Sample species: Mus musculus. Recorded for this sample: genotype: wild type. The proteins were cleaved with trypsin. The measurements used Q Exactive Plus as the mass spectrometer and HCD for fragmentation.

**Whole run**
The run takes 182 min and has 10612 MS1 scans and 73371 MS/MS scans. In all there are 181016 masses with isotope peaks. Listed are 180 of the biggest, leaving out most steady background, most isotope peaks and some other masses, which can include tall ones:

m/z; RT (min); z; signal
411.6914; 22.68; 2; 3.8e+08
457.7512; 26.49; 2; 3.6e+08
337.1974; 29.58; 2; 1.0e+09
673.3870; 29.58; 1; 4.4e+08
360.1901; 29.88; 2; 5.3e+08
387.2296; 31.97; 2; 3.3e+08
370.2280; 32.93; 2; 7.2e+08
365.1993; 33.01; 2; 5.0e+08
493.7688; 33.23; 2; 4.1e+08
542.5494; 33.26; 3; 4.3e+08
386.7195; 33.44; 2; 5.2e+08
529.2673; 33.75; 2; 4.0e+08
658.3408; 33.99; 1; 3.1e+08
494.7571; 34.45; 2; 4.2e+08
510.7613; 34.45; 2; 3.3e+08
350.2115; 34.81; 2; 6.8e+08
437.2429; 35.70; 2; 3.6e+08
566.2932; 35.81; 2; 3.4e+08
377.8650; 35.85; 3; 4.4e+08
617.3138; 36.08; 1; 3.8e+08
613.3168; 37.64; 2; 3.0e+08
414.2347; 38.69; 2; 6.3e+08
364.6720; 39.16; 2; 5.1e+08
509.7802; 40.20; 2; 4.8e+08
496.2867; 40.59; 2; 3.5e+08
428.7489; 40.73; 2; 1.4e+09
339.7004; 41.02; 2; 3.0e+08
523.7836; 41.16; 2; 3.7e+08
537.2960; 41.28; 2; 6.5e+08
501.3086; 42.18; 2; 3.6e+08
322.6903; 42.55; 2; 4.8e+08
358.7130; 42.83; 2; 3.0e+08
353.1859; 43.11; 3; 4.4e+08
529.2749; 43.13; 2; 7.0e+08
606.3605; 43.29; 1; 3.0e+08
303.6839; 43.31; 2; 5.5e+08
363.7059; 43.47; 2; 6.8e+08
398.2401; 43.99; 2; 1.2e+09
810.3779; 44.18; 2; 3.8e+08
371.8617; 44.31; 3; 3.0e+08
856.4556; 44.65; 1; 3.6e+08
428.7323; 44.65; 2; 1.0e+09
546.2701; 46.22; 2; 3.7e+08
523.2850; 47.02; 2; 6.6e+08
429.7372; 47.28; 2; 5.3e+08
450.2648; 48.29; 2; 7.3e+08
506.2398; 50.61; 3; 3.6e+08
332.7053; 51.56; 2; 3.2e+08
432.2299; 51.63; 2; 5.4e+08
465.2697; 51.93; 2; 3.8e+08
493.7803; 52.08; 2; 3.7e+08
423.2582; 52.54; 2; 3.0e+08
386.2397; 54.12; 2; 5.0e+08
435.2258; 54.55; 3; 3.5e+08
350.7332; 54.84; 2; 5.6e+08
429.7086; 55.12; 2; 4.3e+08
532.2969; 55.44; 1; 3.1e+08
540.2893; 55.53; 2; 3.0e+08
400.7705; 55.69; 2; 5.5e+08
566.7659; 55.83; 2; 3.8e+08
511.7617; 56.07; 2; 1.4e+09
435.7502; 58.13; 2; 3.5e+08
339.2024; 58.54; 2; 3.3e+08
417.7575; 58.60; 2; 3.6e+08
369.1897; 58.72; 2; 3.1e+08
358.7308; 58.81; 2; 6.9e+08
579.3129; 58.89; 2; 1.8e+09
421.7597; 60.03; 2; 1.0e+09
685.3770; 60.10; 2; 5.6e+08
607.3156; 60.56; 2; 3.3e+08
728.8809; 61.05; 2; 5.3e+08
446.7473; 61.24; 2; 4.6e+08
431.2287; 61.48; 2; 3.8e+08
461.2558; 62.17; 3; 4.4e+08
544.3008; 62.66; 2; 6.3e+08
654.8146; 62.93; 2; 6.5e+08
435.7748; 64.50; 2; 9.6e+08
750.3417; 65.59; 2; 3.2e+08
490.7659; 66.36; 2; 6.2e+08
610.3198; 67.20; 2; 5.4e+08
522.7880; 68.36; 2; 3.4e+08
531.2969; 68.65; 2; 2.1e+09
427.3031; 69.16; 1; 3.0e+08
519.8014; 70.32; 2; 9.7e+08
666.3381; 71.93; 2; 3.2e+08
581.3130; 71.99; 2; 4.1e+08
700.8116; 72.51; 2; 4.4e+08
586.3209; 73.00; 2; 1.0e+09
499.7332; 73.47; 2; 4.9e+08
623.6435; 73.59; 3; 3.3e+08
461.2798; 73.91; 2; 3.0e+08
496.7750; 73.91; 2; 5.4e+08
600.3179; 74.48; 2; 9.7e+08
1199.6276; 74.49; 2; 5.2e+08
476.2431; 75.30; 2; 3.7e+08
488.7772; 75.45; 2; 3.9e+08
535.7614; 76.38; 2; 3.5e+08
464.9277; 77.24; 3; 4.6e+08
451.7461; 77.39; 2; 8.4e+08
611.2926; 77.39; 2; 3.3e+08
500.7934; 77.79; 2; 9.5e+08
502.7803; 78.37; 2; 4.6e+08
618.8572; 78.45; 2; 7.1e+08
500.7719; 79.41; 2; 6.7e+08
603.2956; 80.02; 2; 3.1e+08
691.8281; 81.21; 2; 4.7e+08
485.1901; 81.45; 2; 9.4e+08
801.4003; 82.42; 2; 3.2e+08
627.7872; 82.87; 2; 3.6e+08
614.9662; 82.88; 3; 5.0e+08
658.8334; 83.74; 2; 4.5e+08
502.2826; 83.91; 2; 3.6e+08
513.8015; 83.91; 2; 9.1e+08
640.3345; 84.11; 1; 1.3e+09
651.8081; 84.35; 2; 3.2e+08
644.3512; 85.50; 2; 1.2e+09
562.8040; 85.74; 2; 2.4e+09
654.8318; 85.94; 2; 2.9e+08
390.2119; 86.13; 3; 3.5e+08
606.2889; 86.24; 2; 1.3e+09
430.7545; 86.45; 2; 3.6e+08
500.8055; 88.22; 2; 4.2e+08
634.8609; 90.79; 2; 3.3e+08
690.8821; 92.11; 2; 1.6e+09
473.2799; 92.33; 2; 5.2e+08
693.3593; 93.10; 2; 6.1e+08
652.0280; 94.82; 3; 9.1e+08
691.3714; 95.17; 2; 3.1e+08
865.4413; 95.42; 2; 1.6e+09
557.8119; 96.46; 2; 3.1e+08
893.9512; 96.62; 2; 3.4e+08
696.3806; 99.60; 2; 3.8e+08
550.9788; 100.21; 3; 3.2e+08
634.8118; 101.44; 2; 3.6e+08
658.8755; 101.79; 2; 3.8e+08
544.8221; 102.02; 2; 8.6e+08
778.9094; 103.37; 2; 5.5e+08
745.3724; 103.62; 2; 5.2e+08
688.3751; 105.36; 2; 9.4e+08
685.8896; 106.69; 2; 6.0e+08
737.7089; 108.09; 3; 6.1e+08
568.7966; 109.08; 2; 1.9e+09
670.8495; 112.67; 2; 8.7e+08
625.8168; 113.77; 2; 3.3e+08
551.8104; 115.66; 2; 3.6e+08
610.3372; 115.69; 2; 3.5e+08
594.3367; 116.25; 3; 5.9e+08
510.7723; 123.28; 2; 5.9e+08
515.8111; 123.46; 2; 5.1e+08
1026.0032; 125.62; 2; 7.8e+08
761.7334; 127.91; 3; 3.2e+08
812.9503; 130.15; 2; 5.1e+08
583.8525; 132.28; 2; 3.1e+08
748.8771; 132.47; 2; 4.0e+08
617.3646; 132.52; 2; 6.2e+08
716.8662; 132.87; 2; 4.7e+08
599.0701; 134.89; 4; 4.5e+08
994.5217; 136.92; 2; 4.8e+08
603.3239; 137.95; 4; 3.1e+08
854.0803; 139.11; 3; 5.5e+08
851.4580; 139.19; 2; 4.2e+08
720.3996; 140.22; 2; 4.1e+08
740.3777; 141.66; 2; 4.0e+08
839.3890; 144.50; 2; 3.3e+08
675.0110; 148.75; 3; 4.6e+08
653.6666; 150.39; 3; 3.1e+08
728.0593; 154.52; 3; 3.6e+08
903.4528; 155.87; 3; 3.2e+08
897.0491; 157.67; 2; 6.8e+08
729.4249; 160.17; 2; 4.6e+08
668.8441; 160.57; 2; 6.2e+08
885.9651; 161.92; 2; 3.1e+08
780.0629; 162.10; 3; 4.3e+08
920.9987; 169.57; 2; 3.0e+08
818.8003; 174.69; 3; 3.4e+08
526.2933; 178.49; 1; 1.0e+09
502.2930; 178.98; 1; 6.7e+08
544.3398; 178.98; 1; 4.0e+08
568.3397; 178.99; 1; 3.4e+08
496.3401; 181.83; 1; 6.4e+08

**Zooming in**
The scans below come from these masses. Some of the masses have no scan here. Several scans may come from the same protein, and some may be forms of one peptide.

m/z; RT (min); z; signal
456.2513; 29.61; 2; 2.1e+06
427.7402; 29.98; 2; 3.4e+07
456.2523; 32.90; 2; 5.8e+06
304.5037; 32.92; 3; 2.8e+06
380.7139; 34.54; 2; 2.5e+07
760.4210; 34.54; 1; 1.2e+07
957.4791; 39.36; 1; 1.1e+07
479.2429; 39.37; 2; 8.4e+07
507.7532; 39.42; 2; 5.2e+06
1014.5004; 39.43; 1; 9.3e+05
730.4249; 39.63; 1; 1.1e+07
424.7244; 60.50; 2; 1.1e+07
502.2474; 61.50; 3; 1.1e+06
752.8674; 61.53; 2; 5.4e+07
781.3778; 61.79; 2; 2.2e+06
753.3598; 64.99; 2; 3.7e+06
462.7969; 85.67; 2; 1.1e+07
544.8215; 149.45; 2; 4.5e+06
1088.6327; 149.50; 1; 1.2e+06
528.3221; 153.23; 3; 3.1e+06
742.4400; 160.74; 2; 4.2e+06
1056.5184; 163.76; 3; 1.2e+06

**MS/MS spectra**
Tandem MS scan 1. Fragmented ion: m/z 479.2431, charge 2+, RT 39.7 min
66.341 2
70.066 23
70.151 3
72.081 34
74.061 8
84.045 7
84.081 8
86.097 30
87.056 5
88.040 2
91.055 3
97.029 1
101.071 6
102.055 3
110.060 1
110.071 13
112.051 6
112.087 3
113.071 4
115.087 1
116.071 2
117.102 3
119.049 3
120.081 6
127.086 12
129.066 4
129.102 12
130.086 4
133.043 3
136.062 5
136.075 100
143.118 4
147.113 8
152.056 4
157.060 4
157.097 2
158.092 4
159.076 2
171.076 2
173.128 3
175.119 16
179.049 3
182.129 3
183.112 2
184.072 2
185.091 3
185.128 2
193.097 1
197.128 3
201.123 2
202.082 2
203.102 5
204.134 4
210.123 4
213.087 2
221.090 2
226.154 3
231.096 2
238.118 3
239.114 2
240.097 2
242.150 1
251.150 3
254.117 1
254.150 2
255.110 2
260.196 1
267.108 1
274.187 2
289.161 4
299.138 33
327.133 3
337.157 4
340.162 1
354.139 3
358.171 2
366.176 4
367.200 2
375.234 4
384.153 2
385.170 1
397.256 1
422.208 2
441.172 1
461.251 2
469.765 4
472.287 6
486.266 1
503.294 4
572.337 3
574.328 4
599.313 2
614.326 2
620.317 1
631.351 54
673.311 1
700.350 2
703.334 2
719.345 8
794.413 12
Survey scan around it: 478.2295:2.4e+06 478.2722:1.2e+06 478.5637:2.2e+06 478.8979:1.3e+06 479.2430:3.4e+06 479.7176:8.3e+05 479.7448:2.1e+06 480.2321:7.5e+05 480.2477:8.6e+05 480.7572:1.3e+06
Assignments: 175.119 -> y1 +R; 274.187 -> y2 +V; 375.234 -> y3 +T; 503.294 -> y4 +Q; 574.328 -> y5 +A; 631.351 -> y6 +G; 794.413 -> y7 +Y; 327.133 -> b2 +YY; 384.153 -> b3 +G; 158.092 -> y1-NH3; 486.266 -> y4-NH3; 614.326 -> y6-NH3; 299.138 -> a2; 129.066 -> int(GA); 173.128 -> int(TV-CO); 183.112 -> int(TV-H2O); 193.097 -> int(YG-CO); 201.123 -> int(TV); 221.090 -> int(YG); 358.171 -> int(GAQT); 72.081 -> imm V; 74.061 -> imm T; 84.045 -> imm Q-NH3; 101.071 -> imm Q; 112.087 -> imm R-NH3; 136.075 -> imm Y
Peptide matches:
- YYGAQTVR (0.99)

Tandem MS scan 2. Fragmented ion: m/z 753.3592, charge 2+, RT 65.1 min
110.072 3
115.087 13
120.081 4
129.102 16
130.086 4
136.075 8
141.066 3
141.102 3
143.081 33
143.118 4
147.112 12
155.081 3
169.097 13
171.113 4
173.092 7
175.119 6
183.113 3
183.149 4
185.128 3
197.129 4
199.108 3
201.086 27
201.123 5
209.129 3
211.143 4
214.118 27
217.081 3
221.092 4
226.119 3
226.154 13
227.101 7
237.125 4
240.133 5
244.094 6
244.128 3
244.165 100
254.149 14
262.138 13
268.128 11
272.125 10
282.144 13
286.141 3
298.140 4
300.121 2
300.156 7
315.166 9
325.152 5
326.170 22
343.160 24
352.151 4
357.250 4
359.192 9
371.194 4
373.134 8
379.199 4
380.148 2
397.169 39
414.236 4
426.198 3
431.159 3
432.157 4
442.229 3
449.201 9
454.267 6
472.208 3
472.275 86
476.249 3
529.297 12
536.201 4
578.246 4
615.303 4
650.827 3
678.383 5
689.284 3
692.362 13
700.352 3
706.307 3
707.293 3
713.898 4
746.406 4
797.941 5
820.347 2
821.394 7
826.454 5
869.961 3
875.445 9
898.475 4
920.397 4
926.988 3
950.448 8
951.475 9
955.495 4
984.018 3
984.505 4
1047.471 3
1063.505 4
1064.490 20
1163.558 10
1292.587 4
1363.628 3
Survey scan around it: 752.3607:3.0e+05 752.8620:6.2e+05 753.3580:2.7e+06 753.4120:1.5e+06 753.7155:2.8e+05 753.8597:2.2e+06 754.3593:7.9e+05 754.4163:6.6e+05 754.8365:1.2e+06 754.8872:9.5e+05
Assignments: 147.112 -> y1 +K; 244.165 -> y2 +P; 359.192 -> y3 +D; 472.275 -> y4 +L; 529.297 -> y5 +G; 692.362 -> y6 +Y; 821.394 -> y7 +E; 950.448 -> y8 +Q[Deamidated]; 1064.490 -> y9 +N; 1163.558 -> y10 +V; 1292.587 -> y11 +E; 1363.628 -> y12 +A; 143.081 -> b2 +AA; 214.118 -> b3 +A; 343.160 -> b4 +E; 442.229 -> b5 +V; 129.102 -> y1-H2O; 130.086 -> y1-NH3; 226.154 -> y2-H2O; 454.267 -> y4-H2O; 1047.471 -> y9-NH3; 325.152 -> b4-H2O; 115.087 -> a2; 315.166 -> a4; 414.236 -> a5; 143.118 -> int(GL-CO); 171.113 -> int(GL); 173.092 -> int(AE-CO); 201.086 -> int(AE); 221.092 -> int(YG); 244.094 -> int(NQ[Deamidated]); 272.125 -> int(AAE); 282.144 -> int(AEV-H2O); 286.141 -> int(GLD); 300.156 -> int(AEV); 326.170 -> int(LDP); 371.194 -> int(AAEV); 373.134 -> int(NQ[Deamidated]E); 449.201 -> int(YGLD); 536.201 -> int(NQ[Deamidated]EY); 136.075 -> imm Y
Peptide matches:
- AAAEVNQ[Deamidated]EYGLDPK (0.95)

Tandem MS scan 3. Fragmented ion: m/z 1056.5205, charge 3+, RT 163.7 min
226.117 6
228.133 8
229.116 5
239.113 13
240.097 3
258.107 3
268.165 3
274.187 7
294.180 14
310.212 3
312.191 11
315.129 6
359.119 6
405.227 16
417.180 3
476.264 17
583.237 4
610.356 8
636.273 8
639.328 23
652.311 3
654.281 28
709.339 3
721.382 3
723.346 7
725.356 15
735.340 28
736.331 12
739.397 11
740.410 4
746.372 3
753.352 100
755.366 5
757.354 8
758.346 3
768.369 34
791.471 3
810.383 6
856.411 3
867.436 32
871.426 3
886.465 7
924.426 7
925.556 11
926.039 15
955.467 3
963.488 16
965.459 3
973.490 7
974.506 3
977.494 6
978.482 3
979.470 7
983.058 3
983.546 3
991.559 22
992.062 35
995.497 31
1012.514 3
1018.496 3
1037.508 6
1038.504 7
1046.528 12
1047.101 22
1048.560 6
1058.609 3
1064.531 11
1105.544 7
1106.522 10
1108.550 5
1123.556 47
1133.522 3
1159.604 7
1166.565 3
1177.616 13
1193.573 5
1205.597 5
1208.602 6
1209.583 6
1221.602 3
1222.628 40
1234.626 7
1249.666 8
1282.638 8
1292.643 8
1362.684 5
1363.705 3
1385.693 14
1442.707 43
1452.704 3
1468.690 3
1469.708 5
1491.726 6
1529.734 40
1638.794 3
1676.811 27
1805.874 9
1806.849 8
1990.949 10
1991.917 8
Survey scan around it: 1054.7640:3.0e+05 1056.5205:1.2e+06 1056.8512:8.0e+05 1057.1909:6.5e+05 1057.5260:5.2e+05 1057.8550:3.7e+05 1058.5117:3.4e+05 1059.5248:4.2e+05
Assignments: 274.187 -> y2 +VR; 405.227 -> y3 +M; 476.264 -> y4 +A; 639.328 -> y5 +Y; 768.369 -> y6 +Q[Deamidated]; 867.436 -> y7 +V; 995.497 -> y8 +Q; 1123.556 -> y9 +Q; 1222.628 -> y10 +V; 1385.693 -> y11 +Y; 1442.707 -> y12 +G; 1529.734 -> y13 +S; 1676.811 -> y14 +F; 1805.874 -> y15 +E; 1990.949 -> y17 +GQ; 239.113 -> b2 +TH; 583.237 -> b5 +TQD; 654.281 -> b6 +A; 753.352 -> b7 +V; 963.488 -> b9 +PL; 1064.531 -> b10 +T; 1177.616 -> b11 +L; 1234.626 -> b12 +G; 1362.684 -> b13 +Q; 1491.726 -> b14 +E; 746.372 -> b14²⁺; 1638.794 -> b15 +F; 978.482 -> y8-NH3; 1106.522 -> y9-NH3; 1205.597 -> y10-NH3; 636.273 -> b6-H2O; 735.340 -> b7-H2O; 736.331 -> b7-NH3; 1046.528 -> b10-H2O; 1159.604 -> b11-H2O; 725.356 -> a7; 228.133 -> int(VQ); 229.116 -> int(VQ[Deamidated]); 240.097 -> int(QE-H2O); 258.107 -> int(QE); 268.165 -> int(AVP); 294.180 -> int(PLT-H2O); 310.212 -> int(VPL); 312.191 -> int(PLT); 315.129 -> int(QDA); 610.356 -> int(PLTLGQ)
Peptide matches:
- THTQDAVPLTLGQEFSGYVQQVQ[Deamidated]YAMVR (0.99)

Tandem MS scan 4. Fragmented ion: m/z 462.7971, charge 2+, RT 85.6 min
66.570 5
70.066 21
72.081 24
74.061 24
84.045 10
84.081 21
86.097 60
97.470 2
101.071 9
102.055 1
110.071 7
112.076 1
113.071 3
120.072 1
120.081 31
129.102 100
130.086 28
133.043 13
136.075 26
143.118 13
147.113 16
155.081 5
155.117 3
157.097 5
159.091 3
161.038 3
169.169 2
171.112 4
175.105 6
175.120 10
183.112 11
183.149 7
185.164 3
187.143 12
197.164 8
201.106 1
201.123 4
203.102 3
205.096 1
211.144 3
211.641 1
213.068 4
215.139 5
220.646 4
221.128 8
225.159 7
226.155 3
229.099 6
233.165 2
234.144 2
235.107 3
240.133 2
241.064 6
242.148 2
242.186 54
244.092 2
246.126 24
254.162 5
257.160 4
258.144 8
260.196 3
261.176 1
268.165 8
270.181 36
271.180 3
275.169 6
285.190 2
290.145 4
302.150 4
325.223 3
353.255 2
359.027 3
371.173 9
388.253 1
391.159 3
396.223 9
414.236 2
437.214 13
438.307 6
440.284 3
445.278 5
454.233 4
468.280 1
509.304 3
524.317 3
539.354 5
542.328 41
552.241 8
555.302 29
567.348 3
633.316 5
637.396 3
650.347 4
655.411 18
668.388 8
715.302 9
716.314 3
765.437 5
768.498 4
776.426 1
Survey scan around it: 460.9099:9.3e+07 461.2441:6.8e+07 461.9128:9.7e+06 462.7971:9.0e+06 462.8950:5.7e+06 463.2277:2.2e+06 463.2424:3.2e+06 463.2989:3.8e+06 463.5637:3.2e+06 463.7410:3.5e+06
Assignments: 147.113 -> y1 +K; 275.169 -> y2 +Q; 388.253 -> y3 +L; 445.278 -> y4 +G; 542.328 -> y5 +P; 655.411 -> y6 +L; 768.498 -> y7 +L; 157.097 -> b1 +[Carbamidomethyl]-V; 270.181 -> b2 +L; 130.086 -> y1-NH3; 257.160 -> y2-H2O; 258.144 -> y2-NH3; 129.102 -> a1; 242.186 -> a2; 143.118 -> int(GL-CO); 155.081 -> int(PG); 171.112 -> int(GL); 183.149 -> int(LP-CO); 211.144 -> int(LP); 242.148 -> int(LQ); 268.165 -> int(LPG); 396.223 -> int(PGLQ); 70.066 -> imm P; 72.081 -> imm V; 84.045 -> imm Q-NH3; 84.081 -> imm K-NH3; 86.097 -> imm L/I; 101.071 -> imm Q
Peptide matches:
- [Carbamidomethyl]-VLLPGLQK (0.85)

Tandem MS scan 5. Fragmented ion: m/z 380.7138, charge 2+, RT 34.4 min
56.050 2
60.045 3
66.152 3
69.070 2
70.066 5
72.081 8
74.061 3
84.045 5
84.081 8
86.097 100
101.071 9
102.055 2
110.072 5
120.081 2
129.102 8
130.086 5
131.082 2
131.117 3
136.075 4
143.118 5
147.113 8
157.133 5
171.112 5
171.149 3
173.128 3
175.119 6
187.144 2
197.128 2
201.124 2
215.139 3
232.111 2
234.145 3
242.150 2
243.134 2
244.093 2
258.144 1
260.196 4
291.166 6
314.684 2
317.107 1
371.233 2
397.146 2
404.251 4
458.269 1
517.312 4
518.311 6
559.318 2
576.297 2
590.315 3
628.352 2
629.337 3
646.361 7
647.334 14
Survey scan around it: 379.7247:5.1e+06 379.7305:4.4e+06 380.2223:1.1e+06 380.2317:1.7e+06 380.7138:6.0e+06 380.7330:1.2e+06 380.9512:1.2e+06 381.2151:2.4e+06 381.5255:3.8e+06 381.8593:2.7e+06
Assignments: 147.113 -> y1 +K; 234.145 -> y2 +S; 291.166 -> y3 +G; 404.251 -> y4 +L; 590.315 -> y6 +GE; 647.334 -> y7 +G; 171.112 -> b2 +LG; 129.102 -> y1-H2O; 130.086 -> y1-NH3; 258.144 -> y5-H2O²⁺; 143.118 -> a2; 215.139 -> int(EL-CO); 243.134 -> int(EL); 244.093 -> int(GGE); 60.045 -> imm S; 84.045 -> imm E-H2O; 84.081 -> imm K-NH3; 86.097 -> imm L/I; 102.055 -> imm E
Peptide matches:
- LGGELGSK (0.99)

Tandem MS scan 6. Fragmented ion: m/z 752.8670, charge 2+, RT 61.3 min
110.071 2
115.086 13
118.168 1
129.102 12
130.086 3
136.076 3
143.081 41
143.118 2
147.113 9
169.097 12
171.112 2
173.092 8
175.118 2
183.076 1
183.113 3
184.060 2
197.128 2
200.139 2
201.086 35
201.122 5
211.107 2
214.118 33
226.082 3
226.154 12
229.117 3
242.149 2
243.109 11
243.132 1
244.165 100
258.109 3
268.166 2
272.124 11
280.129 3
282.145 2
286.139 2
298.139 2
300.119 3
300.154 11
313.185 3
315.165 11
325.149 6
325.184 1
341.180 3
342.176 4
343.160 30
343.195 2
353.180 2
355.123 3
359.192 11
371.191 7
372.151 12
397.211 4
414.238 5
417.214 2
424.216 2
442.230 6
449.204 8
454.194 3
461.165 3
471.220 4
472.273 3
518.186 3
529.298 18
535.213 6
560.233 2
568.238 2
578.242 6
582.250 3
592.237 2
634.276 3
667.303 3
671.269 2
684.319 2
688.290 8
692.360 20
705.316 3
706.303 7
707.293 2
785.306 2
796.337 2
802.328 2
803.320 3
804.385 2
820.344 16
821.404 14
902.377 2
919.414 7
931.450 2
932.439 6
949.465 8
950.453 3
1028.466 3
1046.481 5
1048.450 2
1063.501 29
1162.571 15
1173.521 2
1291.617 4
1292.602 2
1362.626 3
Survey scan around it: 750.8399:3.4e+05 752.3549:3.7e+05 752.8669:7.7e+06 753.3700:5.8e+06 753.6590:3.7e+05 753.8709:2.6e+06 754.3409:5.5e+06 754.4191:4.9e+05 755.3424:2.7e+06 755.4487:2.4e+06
Compared with scan 2, the neutral mass is about 0.98 Da lighter. The peaks in common include that scan's b5, y1, y2, y3, y4, y5, y6 and y7. Shifted by that mass: that scan's y8 to 949.465, y9 to 1063.501, y10 to 1162.571, y11 to 1291.617.
Assignments: 147.113 -> y1 +K; 244.165 -> y2 +P; 359.192 -> y3 +D; 472.273 -> y4 +L; 529.298 -> y5 +G; 692.360 -> y6 +Y; 821.404 -> y7 +E; 949.465 -> y8 +Q; 1063.501 -> y9 +N; 1162.571 -> y10 +V; 1291.617 -> y11 +E; 143.081 -> b2 +AA; 214.118 -> b3 +A; 343.160 -> b4 +E; 442.230 -> b5 +V; 129.102 -> y1-H2O; 130.086 -> y1-NH3; 226.154 -> y2-H2O; 341.180 -> y3-H2O; 931.450 -> y8-H2O; 932.439 -> y8-NH3; 1046.481 -> y9-NH3; 325.149 -> b4-H2O; 424.216 -> b5-H2O; 667.303 -> b7-NH3; 115.086 -> a2; 315.165 -> a4; 143.118 -> int(GL-CO); 171.112 -> int(GL); 173.092 -> int(AE-CO); 183.076 -> int(AE-H2O); 201.086 -> int(AE); 201.122 -> int(EV-CO); 211.107 -> int(EV-H2O); 229.117 -> int(EV); 243.109 -> int(NQ); 258.109 -> int(QE); 272.124 -> int(AAE); 282.145 -> int(AEV-H2O); 286.139 -> int(GLD); 300.154 -> int(AEV); 342.176 -> int(VNQ); 371.191 -> int(AAEV); 372.151 -> int(NQE); 449.204 -> int(YGLD); 471.220 -> int(EVNQ); 535.213 -> int(NQEY); 136.076 -> imm Y
Peptide matches:
- AAAEVNQEYGLDPK (0.99)

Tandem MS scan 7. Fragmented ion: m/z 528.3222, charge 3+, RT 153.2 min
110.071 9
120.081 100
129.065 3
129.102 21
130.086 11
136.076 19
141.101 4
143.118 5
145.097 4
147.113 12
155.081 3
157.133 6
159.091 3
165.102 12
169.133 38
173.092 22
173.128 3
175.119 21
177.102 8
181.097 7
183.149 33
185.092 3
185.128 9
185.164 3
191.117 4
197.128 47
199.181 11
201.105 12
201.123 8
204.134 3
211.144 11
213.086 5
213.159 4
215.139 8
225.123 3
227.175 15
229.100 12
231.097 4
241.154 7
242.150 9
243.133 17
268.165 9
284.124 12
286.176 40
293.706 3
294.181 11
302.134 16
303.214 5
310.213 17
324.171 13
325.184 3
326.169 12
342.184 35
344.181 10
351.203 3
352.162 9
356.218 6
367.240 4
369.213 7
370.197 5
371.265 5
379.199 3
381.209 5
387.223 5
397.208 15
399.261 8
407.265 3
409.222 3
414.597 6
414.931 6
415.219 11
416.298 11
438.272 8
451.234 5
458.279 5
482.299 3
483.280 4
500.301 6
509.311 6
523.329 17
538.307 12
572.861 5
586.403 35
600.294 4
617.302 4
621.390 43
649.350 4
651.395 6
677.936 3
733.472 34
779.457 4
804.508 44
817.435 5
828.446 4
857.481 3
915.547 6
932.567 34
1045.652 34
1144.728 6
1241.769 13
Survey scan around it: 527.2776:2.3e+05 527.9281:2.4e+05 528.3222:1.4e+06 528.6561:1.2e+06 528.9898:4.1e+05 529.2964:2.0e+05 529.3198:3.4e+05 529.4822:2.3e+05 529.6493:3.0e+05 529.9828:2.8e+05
Assignments: 175.119 -> y1 +R; 303.214 -> y2 +K; 416.298 -> y3 +L; 586.403 -> y5 +GI; 293.706 -> y5²⁺; 733.472 -> y6 +F; 367.240 -> y6²⁺; 804.508 -> y7 +A; 932.567 -> y8 +Q; 1045.652 -> y9 +I; 523.329 -> y9²⁺; 1144.728 -> y10 +V; 572.861 -> y10²⁺; 1241.769 -> y11 +P; 621.390 -> y11²⁺; 414.597 -> y11³⁺; 677.936 -> y12²⁺ +I; 229.100 -> b2 +MP; 342.184 -> b3 +I; 538.307 -> b5 +PV; 651.395 -> b6 +I; 915.547 -> y8-NH3; 458.279 -> y8-NH3²⁺; 324.171 -> b3-H2O; 201.105 -> a2; 169.133 -> int(PV-CO); 183.149 -> int(PI-CO); 185.164 -> int(VI-CO); 197.128 -> int(PV); 199.181 -> int(IL-CO); 211.144 -> int(PI); 213.159 -> int(VI); 227.175 -> int(IL); 242.150 -> int(IQ); 310.213 -> int(IPV); 407.265 -> int(PIPV); 438.272 -> int(PVIQ); 509.311 -> int(PVIQA); 120.081 -> imm F; 414.931 -> y11³⁺ 13C
Peptide matches:
- MPIPVIQAFGILKR (0.99)

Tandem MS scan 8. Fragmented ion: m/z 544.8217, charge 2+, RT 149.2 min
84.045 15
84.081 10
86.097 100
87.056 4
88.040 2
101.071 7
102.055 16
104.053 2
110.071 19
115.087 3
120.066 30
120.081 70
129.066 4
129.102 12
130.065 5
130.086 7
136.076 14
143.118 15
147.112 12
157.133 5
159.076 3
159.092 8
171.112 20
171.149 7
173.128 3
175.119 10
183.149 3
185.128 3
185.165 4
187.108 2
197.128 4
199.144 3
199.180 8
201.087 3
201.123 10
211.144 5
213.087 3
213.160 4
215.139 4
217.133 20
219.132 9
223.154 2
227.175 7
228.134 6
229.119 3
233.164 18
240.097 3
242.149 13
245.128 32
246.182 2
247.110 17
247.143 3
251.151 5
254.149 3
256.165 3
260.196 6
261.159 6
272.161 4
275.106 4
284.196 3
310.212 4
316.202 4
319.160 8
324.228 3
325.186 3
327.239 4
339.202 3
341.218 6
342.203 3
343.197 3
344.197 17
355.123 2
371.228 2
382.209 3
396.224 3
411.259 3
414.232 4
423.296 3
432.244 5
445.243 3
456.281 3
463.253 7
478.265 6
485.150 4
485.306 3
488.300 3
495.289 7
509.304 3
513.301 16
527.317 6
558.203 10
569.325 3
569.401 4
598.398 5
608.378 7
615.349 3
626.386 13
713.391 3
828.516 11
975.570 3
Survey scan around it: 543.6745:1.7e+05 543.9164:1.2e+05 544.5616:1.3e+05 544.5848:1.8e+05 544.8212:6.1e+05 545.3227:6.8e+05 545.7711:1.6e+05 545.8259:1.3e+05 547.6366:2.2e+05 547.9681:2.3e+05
Assignments: 120.066 -> y1 +T; 219.132 -> y2 +V; 463.253 -> y4 +PF; 171.112 -> b2 +VA; 242.149 -> b3 +A; 456.281 -> b5 +LT; 513.301 -> b6 +G; 626.386 -> b7 +L; 102.055 -> y1-H2O; 201.123 -> y2-H2O; 445.243 -> y4-H2O; 615.349 -> y6-H2O; 495.289 -> b6-H2O; 608.378 -> b7-H2O; 143.118 -> a2; 485.306 -> a6; 157.133 -> int(AL-CO); 159.076 -> int(TG); 183.149 -> int(LP-CO); 185.128 -> int(AL); 197.128 -> int(LT-H2O); 211.144 -> int(LP); 215.139 -> int(LT); 217.133 -> int(PF-CO); 245.128 -> int(PF); 247.143 -> int(FV); 254.149 -> int(LTG-H2O); 256.165 -> int(AAL); 272.161 -> int(LTG); 343.197 -> int(ALTG); 344.197 -> int(PFV); 86.097 -> imm L/I; 120.081 -> imm F
Peptide matches:
- VAALTGLPFVT (0.95)

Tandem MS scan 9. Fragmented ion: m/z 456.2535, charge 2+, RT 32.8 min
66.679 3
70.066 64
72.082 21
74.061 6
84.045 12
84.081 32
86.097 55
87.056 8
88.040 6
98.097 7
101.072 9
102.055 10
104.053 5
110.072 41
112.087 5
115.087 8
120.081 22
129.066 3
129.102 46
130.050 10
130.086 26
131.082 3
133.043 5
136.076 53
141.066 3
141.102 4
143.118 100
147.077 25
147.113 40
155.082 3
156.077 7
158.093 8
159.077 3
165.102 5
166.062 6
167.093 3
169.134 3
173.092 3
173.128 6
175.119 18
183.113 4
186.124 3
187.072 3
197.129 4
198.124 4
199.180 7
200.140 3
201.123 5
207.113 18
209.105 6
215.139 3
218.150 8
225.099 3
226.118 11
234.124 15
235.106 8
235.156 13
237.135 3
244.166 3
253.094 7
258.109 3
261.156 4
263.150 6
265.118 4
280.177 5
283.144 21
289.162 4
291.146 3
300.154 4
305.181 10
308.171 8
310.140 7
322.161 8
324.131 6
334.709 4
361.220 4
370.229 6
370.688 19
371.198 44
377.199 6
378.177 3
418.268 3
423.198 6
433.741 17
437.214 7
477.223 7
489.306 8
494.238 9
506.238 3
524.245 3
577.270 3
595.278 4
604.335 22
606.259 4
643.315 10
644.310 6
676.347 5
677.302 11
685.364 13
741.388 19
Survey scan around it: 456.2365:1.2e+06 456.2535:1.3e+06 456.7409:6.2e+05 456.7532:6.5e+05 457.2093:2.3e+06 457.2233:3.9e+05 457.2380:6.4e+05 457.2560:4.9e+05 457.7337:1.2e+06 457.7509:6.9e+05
Assignments: 147.113 -> y1 +K; 218.150 -> y2 +A; 305.181 -> y3 +S; 418.268 -> y4 +L; 489.306 -> y5 +A; 604.335 -> y6 +D; 741.388 -> y7 +H; 371.198 -> y7²⁺; 308.171 -> b2 +[Carbamidomethyl]-LH; 423.198 -> b3 +D; 494.238 -> b4 +A; 129.102 -> y1-H2O; 130.086 -> y1-NH3; 200.140 -> y2-H2O; 201.123 -> y2-NH3; 676.347 -> b6-H2O; 143.118 -> a1; 280.177 -> a2; 300.154 -> int(DAL); 324.131 -> int(HDA); 437.214 -> int(HDAL); 84.081 -> imm K-NH3; 86.097 -> imm L/I; 88.040 -> imm D; 110.072 -> imm H
Peptide matches:
- [Carbamidomethyl]-LHDALSAK (0.90)

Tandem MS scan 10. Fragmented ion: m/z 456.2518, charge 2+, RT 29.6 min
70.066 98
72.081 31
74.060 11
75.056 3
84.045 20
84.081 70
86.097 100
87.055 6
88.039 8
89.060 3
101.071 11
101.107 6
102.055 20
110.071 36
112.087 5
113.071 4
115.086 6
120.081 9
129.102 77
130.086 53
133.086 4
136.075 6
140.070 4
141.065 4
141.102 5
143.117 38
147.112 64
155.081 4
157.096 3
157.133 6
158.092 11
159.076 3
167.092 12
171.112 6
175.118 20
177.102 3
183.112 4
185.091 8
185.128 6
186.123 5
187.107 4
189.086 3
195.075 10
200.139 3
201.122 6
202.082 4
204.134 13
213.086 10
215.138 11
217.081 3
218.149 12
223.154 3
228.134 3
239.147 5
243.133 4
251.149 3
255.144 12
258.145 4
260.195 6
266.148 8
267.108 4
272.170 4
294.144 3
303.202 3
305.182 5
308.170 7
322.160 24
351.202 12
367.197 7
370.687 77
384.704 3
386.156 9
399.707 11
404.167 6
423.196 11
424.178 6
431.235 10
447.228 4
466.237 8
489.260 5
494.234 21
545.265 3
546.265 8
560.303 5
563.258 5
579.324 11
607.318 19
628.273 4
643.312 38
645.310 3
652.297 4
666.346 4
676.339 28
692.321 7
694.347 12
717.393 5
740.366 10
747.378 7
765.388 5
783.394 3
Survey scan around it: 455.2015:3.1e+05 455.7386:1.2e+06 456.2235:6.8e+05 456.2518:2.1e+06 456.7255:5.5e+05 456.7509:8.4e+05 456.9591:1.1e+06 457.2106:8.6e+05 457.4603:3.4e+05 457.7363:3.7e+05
The same precursor as scan 9, but 3 min earlier. A modification may sit on another residue here, which would move the fragments between the two sites. The peaks in common include scan 9's b2, b3, b4, y1, y2 and y3.
Assignments: 147.112 -> y1 +K; 218.149 -> y2 +A; 305.182 -> y3 +S; 399.707 -> y7²⁺; 308.170 -> b2 +LH[Carbamidomethyl]; 423.196 -> b3 +D; 494.234 -> b4 +A; 607.318 -> b5 +L; 694.347 -> b6 +S; 765.388 -> b7 +A; 129.102 -> y1-H2O; 130.086 -> y1-NH3; 200.139 -> y2-H2O; 201.122 -> y2-NH3; 676.339 -> b6-H2O; 747.378 -> b7-H2O; 466.237 -> a4; 579.324 -> a5; 84.081 -> imm K-NH3; 86.097 -> imm L/I; 88.039 -> imm D; 101.107 -> imm K; 110.071 -> imm H
Peptide matches:
- LH[Carbamidomethyl]DALSAK (0.70)

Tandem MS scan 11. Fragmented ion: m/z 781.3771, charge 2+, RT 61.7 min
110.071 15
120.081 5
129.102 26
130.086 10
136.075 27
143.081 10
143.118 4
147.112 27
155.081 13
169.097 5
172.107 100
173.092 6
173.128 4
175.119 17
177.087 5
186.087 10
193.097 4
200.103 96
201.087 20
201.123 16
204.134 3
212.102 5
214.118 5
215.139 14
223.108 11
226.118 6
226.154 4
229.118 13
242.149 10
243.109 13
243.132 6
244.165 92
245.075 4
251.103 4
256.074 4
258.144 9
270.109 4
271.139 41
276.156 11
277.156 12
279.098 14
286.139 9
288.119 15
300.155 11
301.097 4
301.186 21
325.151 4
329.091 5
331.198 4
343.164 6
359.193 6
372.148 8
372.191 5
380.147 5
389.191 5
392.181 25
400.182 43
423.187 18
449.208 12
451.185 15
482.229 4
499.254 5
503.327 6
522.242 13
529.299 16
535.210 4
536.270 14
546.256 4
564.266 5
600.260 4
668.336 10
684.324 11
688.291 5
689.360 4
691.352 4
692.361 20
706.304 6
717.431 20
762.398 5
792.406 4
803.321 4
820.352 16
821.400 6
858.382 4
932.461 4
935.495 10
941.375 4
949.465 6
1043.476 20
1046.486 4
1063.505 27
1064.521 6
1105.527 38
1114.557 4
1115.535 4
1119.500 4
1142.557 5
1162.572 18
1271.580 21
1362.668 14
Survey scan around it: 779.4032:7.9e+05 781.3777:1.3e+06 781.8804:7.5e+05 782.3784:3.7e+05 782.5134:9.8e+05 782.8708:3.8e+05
Against scan 6, the neutral mass is about 57.02 Da heavier. The peaks in common include that scan's y2, y3, y5, y6, y7, y8, y9 and y10. Moved by the same mass: that scan's b2 to 200.103, b3 to 271.139, b4 to 400.182, b5 to 499.254.
Assignments: 147.112 -> y1 +K; 244.165 -> y2 +P; 359.193 -> y3 +D; 529.299 -> y5 +GL; 692.361 -> y6 +Y; 821.400 -> y7 +E; 949.465 -> y8 +Q; 1063.505 -> y9 +N; 1162.572 -> y10 +V; 200.103 -> b2 +[Carbamidomethyl]-AA; 271.139 -> b3 +A; 400.182 -> b4 +E; 499.254 -> b5 +V; 129.102 -> y1-H2O; 130.086 -> y1-NH3; 226.154 -> y2-H2O; 1046.486 -> y9-NH3; 172.107 -> a2; 143.081 -> int(AA); 173.092 -> int(AE-CO); 201.087 -> int(AE); 201.123 -> int(EV-CO); 214.118 -> int(VN); 229.118 -> int(EV); 243.109 -> int(NQ); 286.139 -> int(GLD); 300.155 -> int(AEV); 325.151 -> int(EVN-H2O); 343.164 -> int(EVN); 372.148 -> int(NQE); 535.210 -> int(NQEY); 136.075 -> imm Y
Peptide matches:
- [Carbamidomethyl]-AAAEVNQEYGLDPK (0.75)

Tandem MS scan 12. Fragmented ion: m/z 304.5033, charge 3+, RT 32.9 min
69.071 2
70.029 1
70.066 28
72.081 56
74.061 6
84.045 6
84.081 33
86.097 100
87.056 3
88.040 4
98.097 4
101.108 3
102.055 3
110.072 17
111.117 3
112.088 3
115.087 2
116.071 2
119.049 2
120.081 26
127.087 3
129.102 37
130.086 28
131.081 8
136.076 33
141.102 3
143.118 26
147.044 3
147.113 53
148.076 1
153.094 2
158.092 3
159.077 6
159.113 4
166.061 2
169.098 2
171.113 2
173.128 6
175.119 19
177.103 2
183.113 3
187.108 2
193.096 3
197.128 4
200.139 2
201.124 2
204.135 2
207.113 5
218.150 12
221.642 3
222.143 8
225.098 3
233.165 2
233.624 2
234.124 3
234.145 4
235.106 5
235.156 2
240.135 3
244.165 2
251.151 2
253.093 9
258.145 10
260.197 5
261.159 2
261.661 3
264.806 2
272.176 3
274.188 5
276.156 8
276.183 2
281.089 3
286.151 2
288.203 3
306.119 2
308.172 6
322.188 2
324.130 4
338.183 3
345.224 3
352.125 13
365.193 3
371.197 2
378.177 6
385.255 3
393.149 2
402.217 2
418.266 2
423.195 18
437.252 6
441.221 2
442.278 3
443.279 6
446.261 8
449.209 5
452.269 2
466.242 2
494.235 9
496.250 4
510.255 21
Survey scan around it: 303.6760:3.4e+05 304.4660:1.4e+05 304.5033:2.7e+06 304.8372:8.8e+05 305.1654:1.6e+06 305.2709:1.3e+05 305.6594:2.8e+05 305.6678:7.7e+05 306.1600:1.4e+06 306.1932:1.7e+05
Same neutral mass as scan 9, in a different charge state and at about the same time. Shared peaks include scan 9's b2, b3, b4, y1, y2, y4 and y7²⁺.
Assignments: 147.113 -> y1 +K; 74.061 -> y1²⁺; 218.150 -> y2 +A; 153.094 -> y3²⁺ +S; 418.266 -> y4 +L; 371.197 -> y7²⁺ +HDA; 171.113 -> b1 +[Carbamidomethyl]-L; 308.172 -> b2 +H; 423.195 -> b3 +D; 494.235 -> b4 +A; 129.102 -> y1-H2O; 130.086 -> y1-NH3; 200.139 -> y2-H2O; 201.124 -> y2-NH3; 143.118 -> a1; 466.242 -> a4; 324.130 -> int(HDA); 84.081 -> imm K-NH3; 86.097 -> imm L/I; 88.040 -> imm D; 101.108 -> imm K; 110.072 -> imm H
Peptide matches:
- [Carbamidomethyl]-LHDALSAK (0.85)

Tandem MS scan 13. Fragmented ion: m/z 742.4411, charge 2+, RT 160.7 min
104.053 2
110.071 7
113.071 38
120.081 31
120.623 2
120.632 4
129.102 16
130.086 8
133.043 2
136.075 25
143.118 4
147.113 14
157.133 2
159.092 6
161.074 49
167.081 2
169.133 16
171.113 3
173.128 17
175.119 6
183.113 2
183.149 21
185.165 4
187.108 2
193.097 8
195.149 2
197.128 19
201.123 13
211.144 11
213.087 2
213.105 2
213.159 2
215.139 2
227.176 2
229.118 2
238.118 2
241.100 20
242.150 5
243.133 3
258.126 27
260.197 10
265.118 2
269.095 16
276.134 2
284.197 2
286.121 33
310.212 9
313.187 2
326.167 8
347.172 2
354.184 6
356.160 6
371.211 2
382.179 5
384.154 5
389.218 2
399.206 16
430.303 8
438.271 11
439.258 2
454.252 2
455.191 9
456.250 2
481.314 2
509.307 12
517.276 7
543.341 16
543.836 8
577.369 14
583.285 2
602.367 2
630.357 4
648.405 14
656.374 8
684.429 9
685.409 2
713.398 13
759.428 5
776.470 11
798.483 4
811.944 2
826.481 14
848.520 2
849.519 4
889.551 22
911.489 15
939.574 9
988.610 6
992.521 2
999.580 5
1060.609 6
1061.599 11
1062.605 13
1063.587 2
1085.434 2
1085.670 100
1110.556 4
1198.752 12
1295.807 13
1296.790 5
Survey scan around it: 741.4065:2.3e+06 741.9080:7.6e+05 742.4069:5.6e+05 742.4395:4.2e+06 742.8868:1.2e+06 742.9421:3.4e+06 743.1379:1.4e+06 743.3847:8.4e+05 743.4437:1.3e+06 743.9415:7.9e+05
Assignments: 147.113 -> y1 +K; 260.197 -> y2 +L; 430.303 -> y4 +GI; 577.369 -> y5 +F; 648.405 -> y6 +A; 776.470 -> y7 +Q; 889.551 -> y8 +I; 988.610 -> y9 +V; 1085.670 -> y10 +P; 543.341 -> y10²⁺; 1198.752 -> y11 +I; 1295.807 -> y12 +P; 286.121 -> b2 +[Carbamidomethyl]-MP; 399.206 -> b3 +I; 129.102 -> y1-H2O; 130.086 -> y1-NH3; 161.074 -> a1; 258.126 -> a2; 371.211 -> a3; 143.118 -> int(GI-CO); 169.133 -> int(PV-CO); 171.113 -> int(GI); 183.149 -> int(PI-CO); 185.165 -> int(VI-CO); 197.128 -> int(PV); 211.144 -> int(PI); 213.159 -> int(VI); 227.176 -> int(IL); 242.150 -> int(IQ); 276.134 -> int(AFG); 284.197 -> int(GIL); 310.212 -> int(IPV); 313.187 -> int(IQA); 347.172 -> int(QAF); 389.218 -> int(AFGI); 438.271 -> int(PVIQ); 509.307 -> int(PVIQA); 656.374 -> int(PVIQAF); 104.053 -> imm M; 120.081 -> imm F
Peptide matches:
- [Carbamidomethyl]-MPIPVIQAFGILK (0.75)
- M[Carbamidomethyl]PIPVIQAFGILK (0.15)

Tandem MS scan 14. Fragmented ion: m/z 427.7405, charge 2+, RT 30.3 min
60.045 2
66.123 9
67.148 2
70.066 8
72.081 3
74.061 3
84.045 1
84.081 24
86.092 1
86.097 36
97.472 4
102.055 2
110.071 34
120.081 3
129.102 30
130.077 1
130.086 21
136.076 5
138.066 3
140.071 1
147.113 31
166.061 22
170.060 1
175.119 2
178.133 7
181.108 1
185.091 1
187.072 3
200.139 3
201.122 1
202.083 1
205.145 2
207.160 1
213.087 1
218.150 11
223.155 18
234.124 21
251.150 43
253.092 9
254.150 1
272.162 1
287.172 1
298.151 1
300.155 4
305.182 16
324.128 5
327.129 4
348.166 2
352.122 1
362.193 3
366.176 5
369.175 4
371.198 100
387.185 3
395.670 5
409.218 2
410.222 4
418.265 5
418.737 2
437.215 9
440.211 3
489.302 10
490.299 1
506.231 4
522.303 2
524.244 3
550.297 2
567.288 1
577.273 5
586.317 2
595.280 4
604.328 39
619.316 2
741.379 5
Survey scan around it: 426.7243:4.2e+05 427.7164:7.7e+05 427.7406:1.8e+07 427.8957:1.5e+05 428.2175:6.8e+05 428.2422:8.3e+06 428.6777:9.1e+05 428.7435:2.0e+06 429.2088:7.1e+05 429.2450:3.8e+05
Relative to scan 12, the neutral mass is about 57.02 Da lighter. Recurring here: scan 12's y1, y2, y4 and y7²⁺. Shifted by that mass: scan 12's b2 to 251.150, b3 to 366.176, b4 to 437.215.
Assignments: 147.113 -> y1 +K; 218.150 -> y2 +A; 305.182 -> y3 +S; 418.265 -> y4 +L; 489.302 -> y5 +A; 604.328 -> y6 +D; 371.198 -> y7²⁺ +H; 251.150 -> b2 +LH; 366.176 -> b3 +D; 437.215 -> b4 +A; 550.297 -> b5 +L; 129.102 -> y1-H2O; 130.086 -> y1-NH3; 200.139 -> y2-H2O; 201.122 -> y2-NH3; 287.172 -> y3-H2O; 586.317 -> y6-H2O; 362.193 -> y7-H2O²⁺; 348.166 -> b3-H2O; 619.316 -> b6-H2O; 223.155 -> a2; 409.218 -> a4; 522.303 -> a5; 418.737 -> prec-H2O²⁺; 187.072 -> int(DA); 253.092 -> int(HD); 254.150 -> int(ALS-H2O); 272.162 -> int(ALS); 300.155 -> int(DAL); 324.128 -> int(HDA); 387.185 -> int(DALS); 60.045 -> imm S; 84.081 -> imm K-NH3; 86.097 -> imm L/I; 110.071 -> imm H
Peptide matches:
- LHDALSAK (0.99)

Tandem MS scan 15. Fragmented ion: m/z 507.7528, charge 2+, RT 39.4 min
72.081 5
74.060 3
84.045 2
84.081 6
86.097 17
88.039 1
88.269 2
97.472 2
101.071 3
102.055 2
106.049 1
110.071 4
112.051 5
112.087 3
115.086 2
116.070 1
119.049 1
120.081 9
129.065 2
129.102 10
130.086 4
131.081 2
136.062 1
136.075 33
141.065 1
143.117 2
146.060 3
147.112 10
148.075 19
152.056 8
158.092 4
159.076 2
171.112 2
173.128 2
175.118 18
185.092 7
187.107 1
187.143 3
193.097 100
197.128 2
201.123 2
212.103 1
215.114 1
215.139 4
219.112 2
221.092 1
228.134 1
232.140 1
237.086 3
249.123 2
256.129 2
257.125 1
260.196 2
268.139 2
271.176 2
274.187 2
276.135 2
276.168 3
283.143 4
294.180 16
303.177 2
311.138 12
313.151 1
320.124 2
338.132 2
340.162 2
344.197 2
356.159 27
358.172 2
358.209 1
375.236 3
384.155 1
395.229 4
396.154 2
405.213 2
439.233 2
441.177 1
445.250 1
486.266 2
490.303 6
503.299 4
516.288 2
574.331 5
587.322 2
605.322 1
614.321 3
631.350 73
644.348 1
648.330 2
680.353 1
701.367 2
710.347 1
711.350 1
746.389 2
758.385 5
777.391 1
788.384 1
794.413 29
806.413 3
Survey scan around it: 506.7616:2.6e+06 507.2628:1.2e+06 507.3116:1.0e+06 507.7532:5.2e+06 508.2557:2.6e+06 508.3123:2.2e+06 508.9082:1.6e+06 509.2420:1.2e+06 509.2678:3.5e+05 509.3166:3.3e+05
Relative to scan 1, this peptide measures about 57.02 Da heavier. The peaks in common include scan 1's y1, y2, y3, y4, y5, y6 and y7. Shifted by that mass: that scan's b2 to 384.155, b3 to 441.177.
Assignments: 175.118 -> y1 +R; 274.187 -> y2 +V; 375.236 -> y3 +T; 503.299 -> y4 +Q; 574.331 -> y5 +A; 631.350 -> y6 +G; 794.413 -> y7 +Y; 221.092 -> b1 +[Carbamidomethyl]-Y; 384.155 -> b2 +Y; 441.177 -> b3 +G; 158.092 -> y1-NH3; 358.209 -> y3-NH3; 486.266 -> y4-NH3; 614.321 -> y6-NH3; 777.391 -> y7-NH3; 193.097 -> a1; 356.159 -> a2; 129.065 -> int(GA); 173.128 -> int(TV-CO); 201.123 -> int(TV); 257.125 -> int(GAQ); 358.172 -> int(GAQT); 72.081 -> imm V; 74.060 -> imm T; 84.045 -> imm Q-NH3; 101.071 -> imm Q; 112.087 -> imm R-NH3; 136.075 -> imm Y
Peptide matches:
- [Carbamidomethyl]-YYGAQTVR (0.85)

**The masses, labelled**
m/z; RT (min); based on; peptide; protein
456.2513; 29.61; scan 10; LH[Carbamidomethyl]DALSAK (uncertain); Fh, if the peptide is right
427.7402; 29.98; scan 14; LHDALSAK; Fh
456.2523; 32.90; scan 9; [Carbamidomethyl]-LHDALSAK; Fh
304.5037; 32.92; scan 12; [Carbamidomethyl]-LHDALSAK; Fh
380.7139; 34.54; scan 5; LGGELGSK; Fh
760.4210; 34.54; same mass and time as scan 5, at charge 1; LGGELGSK; Fh
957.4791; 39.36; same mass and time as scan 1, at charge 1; YYGAQTVR; Fh
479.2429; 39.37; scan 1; YYGAQTVR; Fh
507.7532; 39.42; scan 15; [Carbamidomethyl]-YYGAQTVR; Fh
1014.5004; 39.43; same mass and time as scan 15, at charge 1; [Carbamidomethyl]-YYGAQTVR; Fh
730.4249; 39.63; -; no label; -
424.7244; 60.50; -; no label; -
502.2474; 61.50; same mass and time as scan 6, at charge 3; AAAEVNQEYGLDPK; Fh
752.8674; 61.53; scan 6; AAAEVNQEYGLDPK; Fh
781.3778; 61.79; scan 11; [Carbamidomethyl]-AAAEVNQEYGLDPK (uncertain); Fh, if the peptide is right
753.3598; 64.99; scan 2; AAAEVNQ[Deamidated]EYGLDPK; Fh
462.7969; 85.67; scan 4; [Carbamidomethyl]-VLLPGLQK; Fh
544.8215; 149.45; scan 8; VAALTGLPFVT; Fh
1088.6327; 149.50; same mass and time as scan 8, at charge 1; VAALTGLPFVT; Fh
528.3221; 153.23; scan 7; MPIPVIQAFGILKR; Fh
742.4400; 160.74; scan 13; [Carbamidomethyl]-MPIPVIQAFGILK (site uncertain); Fh
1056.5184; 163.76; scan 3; THTQDAVPLTLGQEFSGYVQQVQ[Deamidated]YAMVR; Fh

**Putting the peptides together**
- Scans 1, 2, 3, 4, 5, 6, 7, 8, 9, 12, 13, 14 and 15: 9 peptides of Fumarate hydratase, mitochondrial (Fh, P97807). These scans cover residues 64-71, 85-112, 162-169, 203-218, 231-258 and 294-304 of its 507 residues. Scans 10 and 11 may belong here too.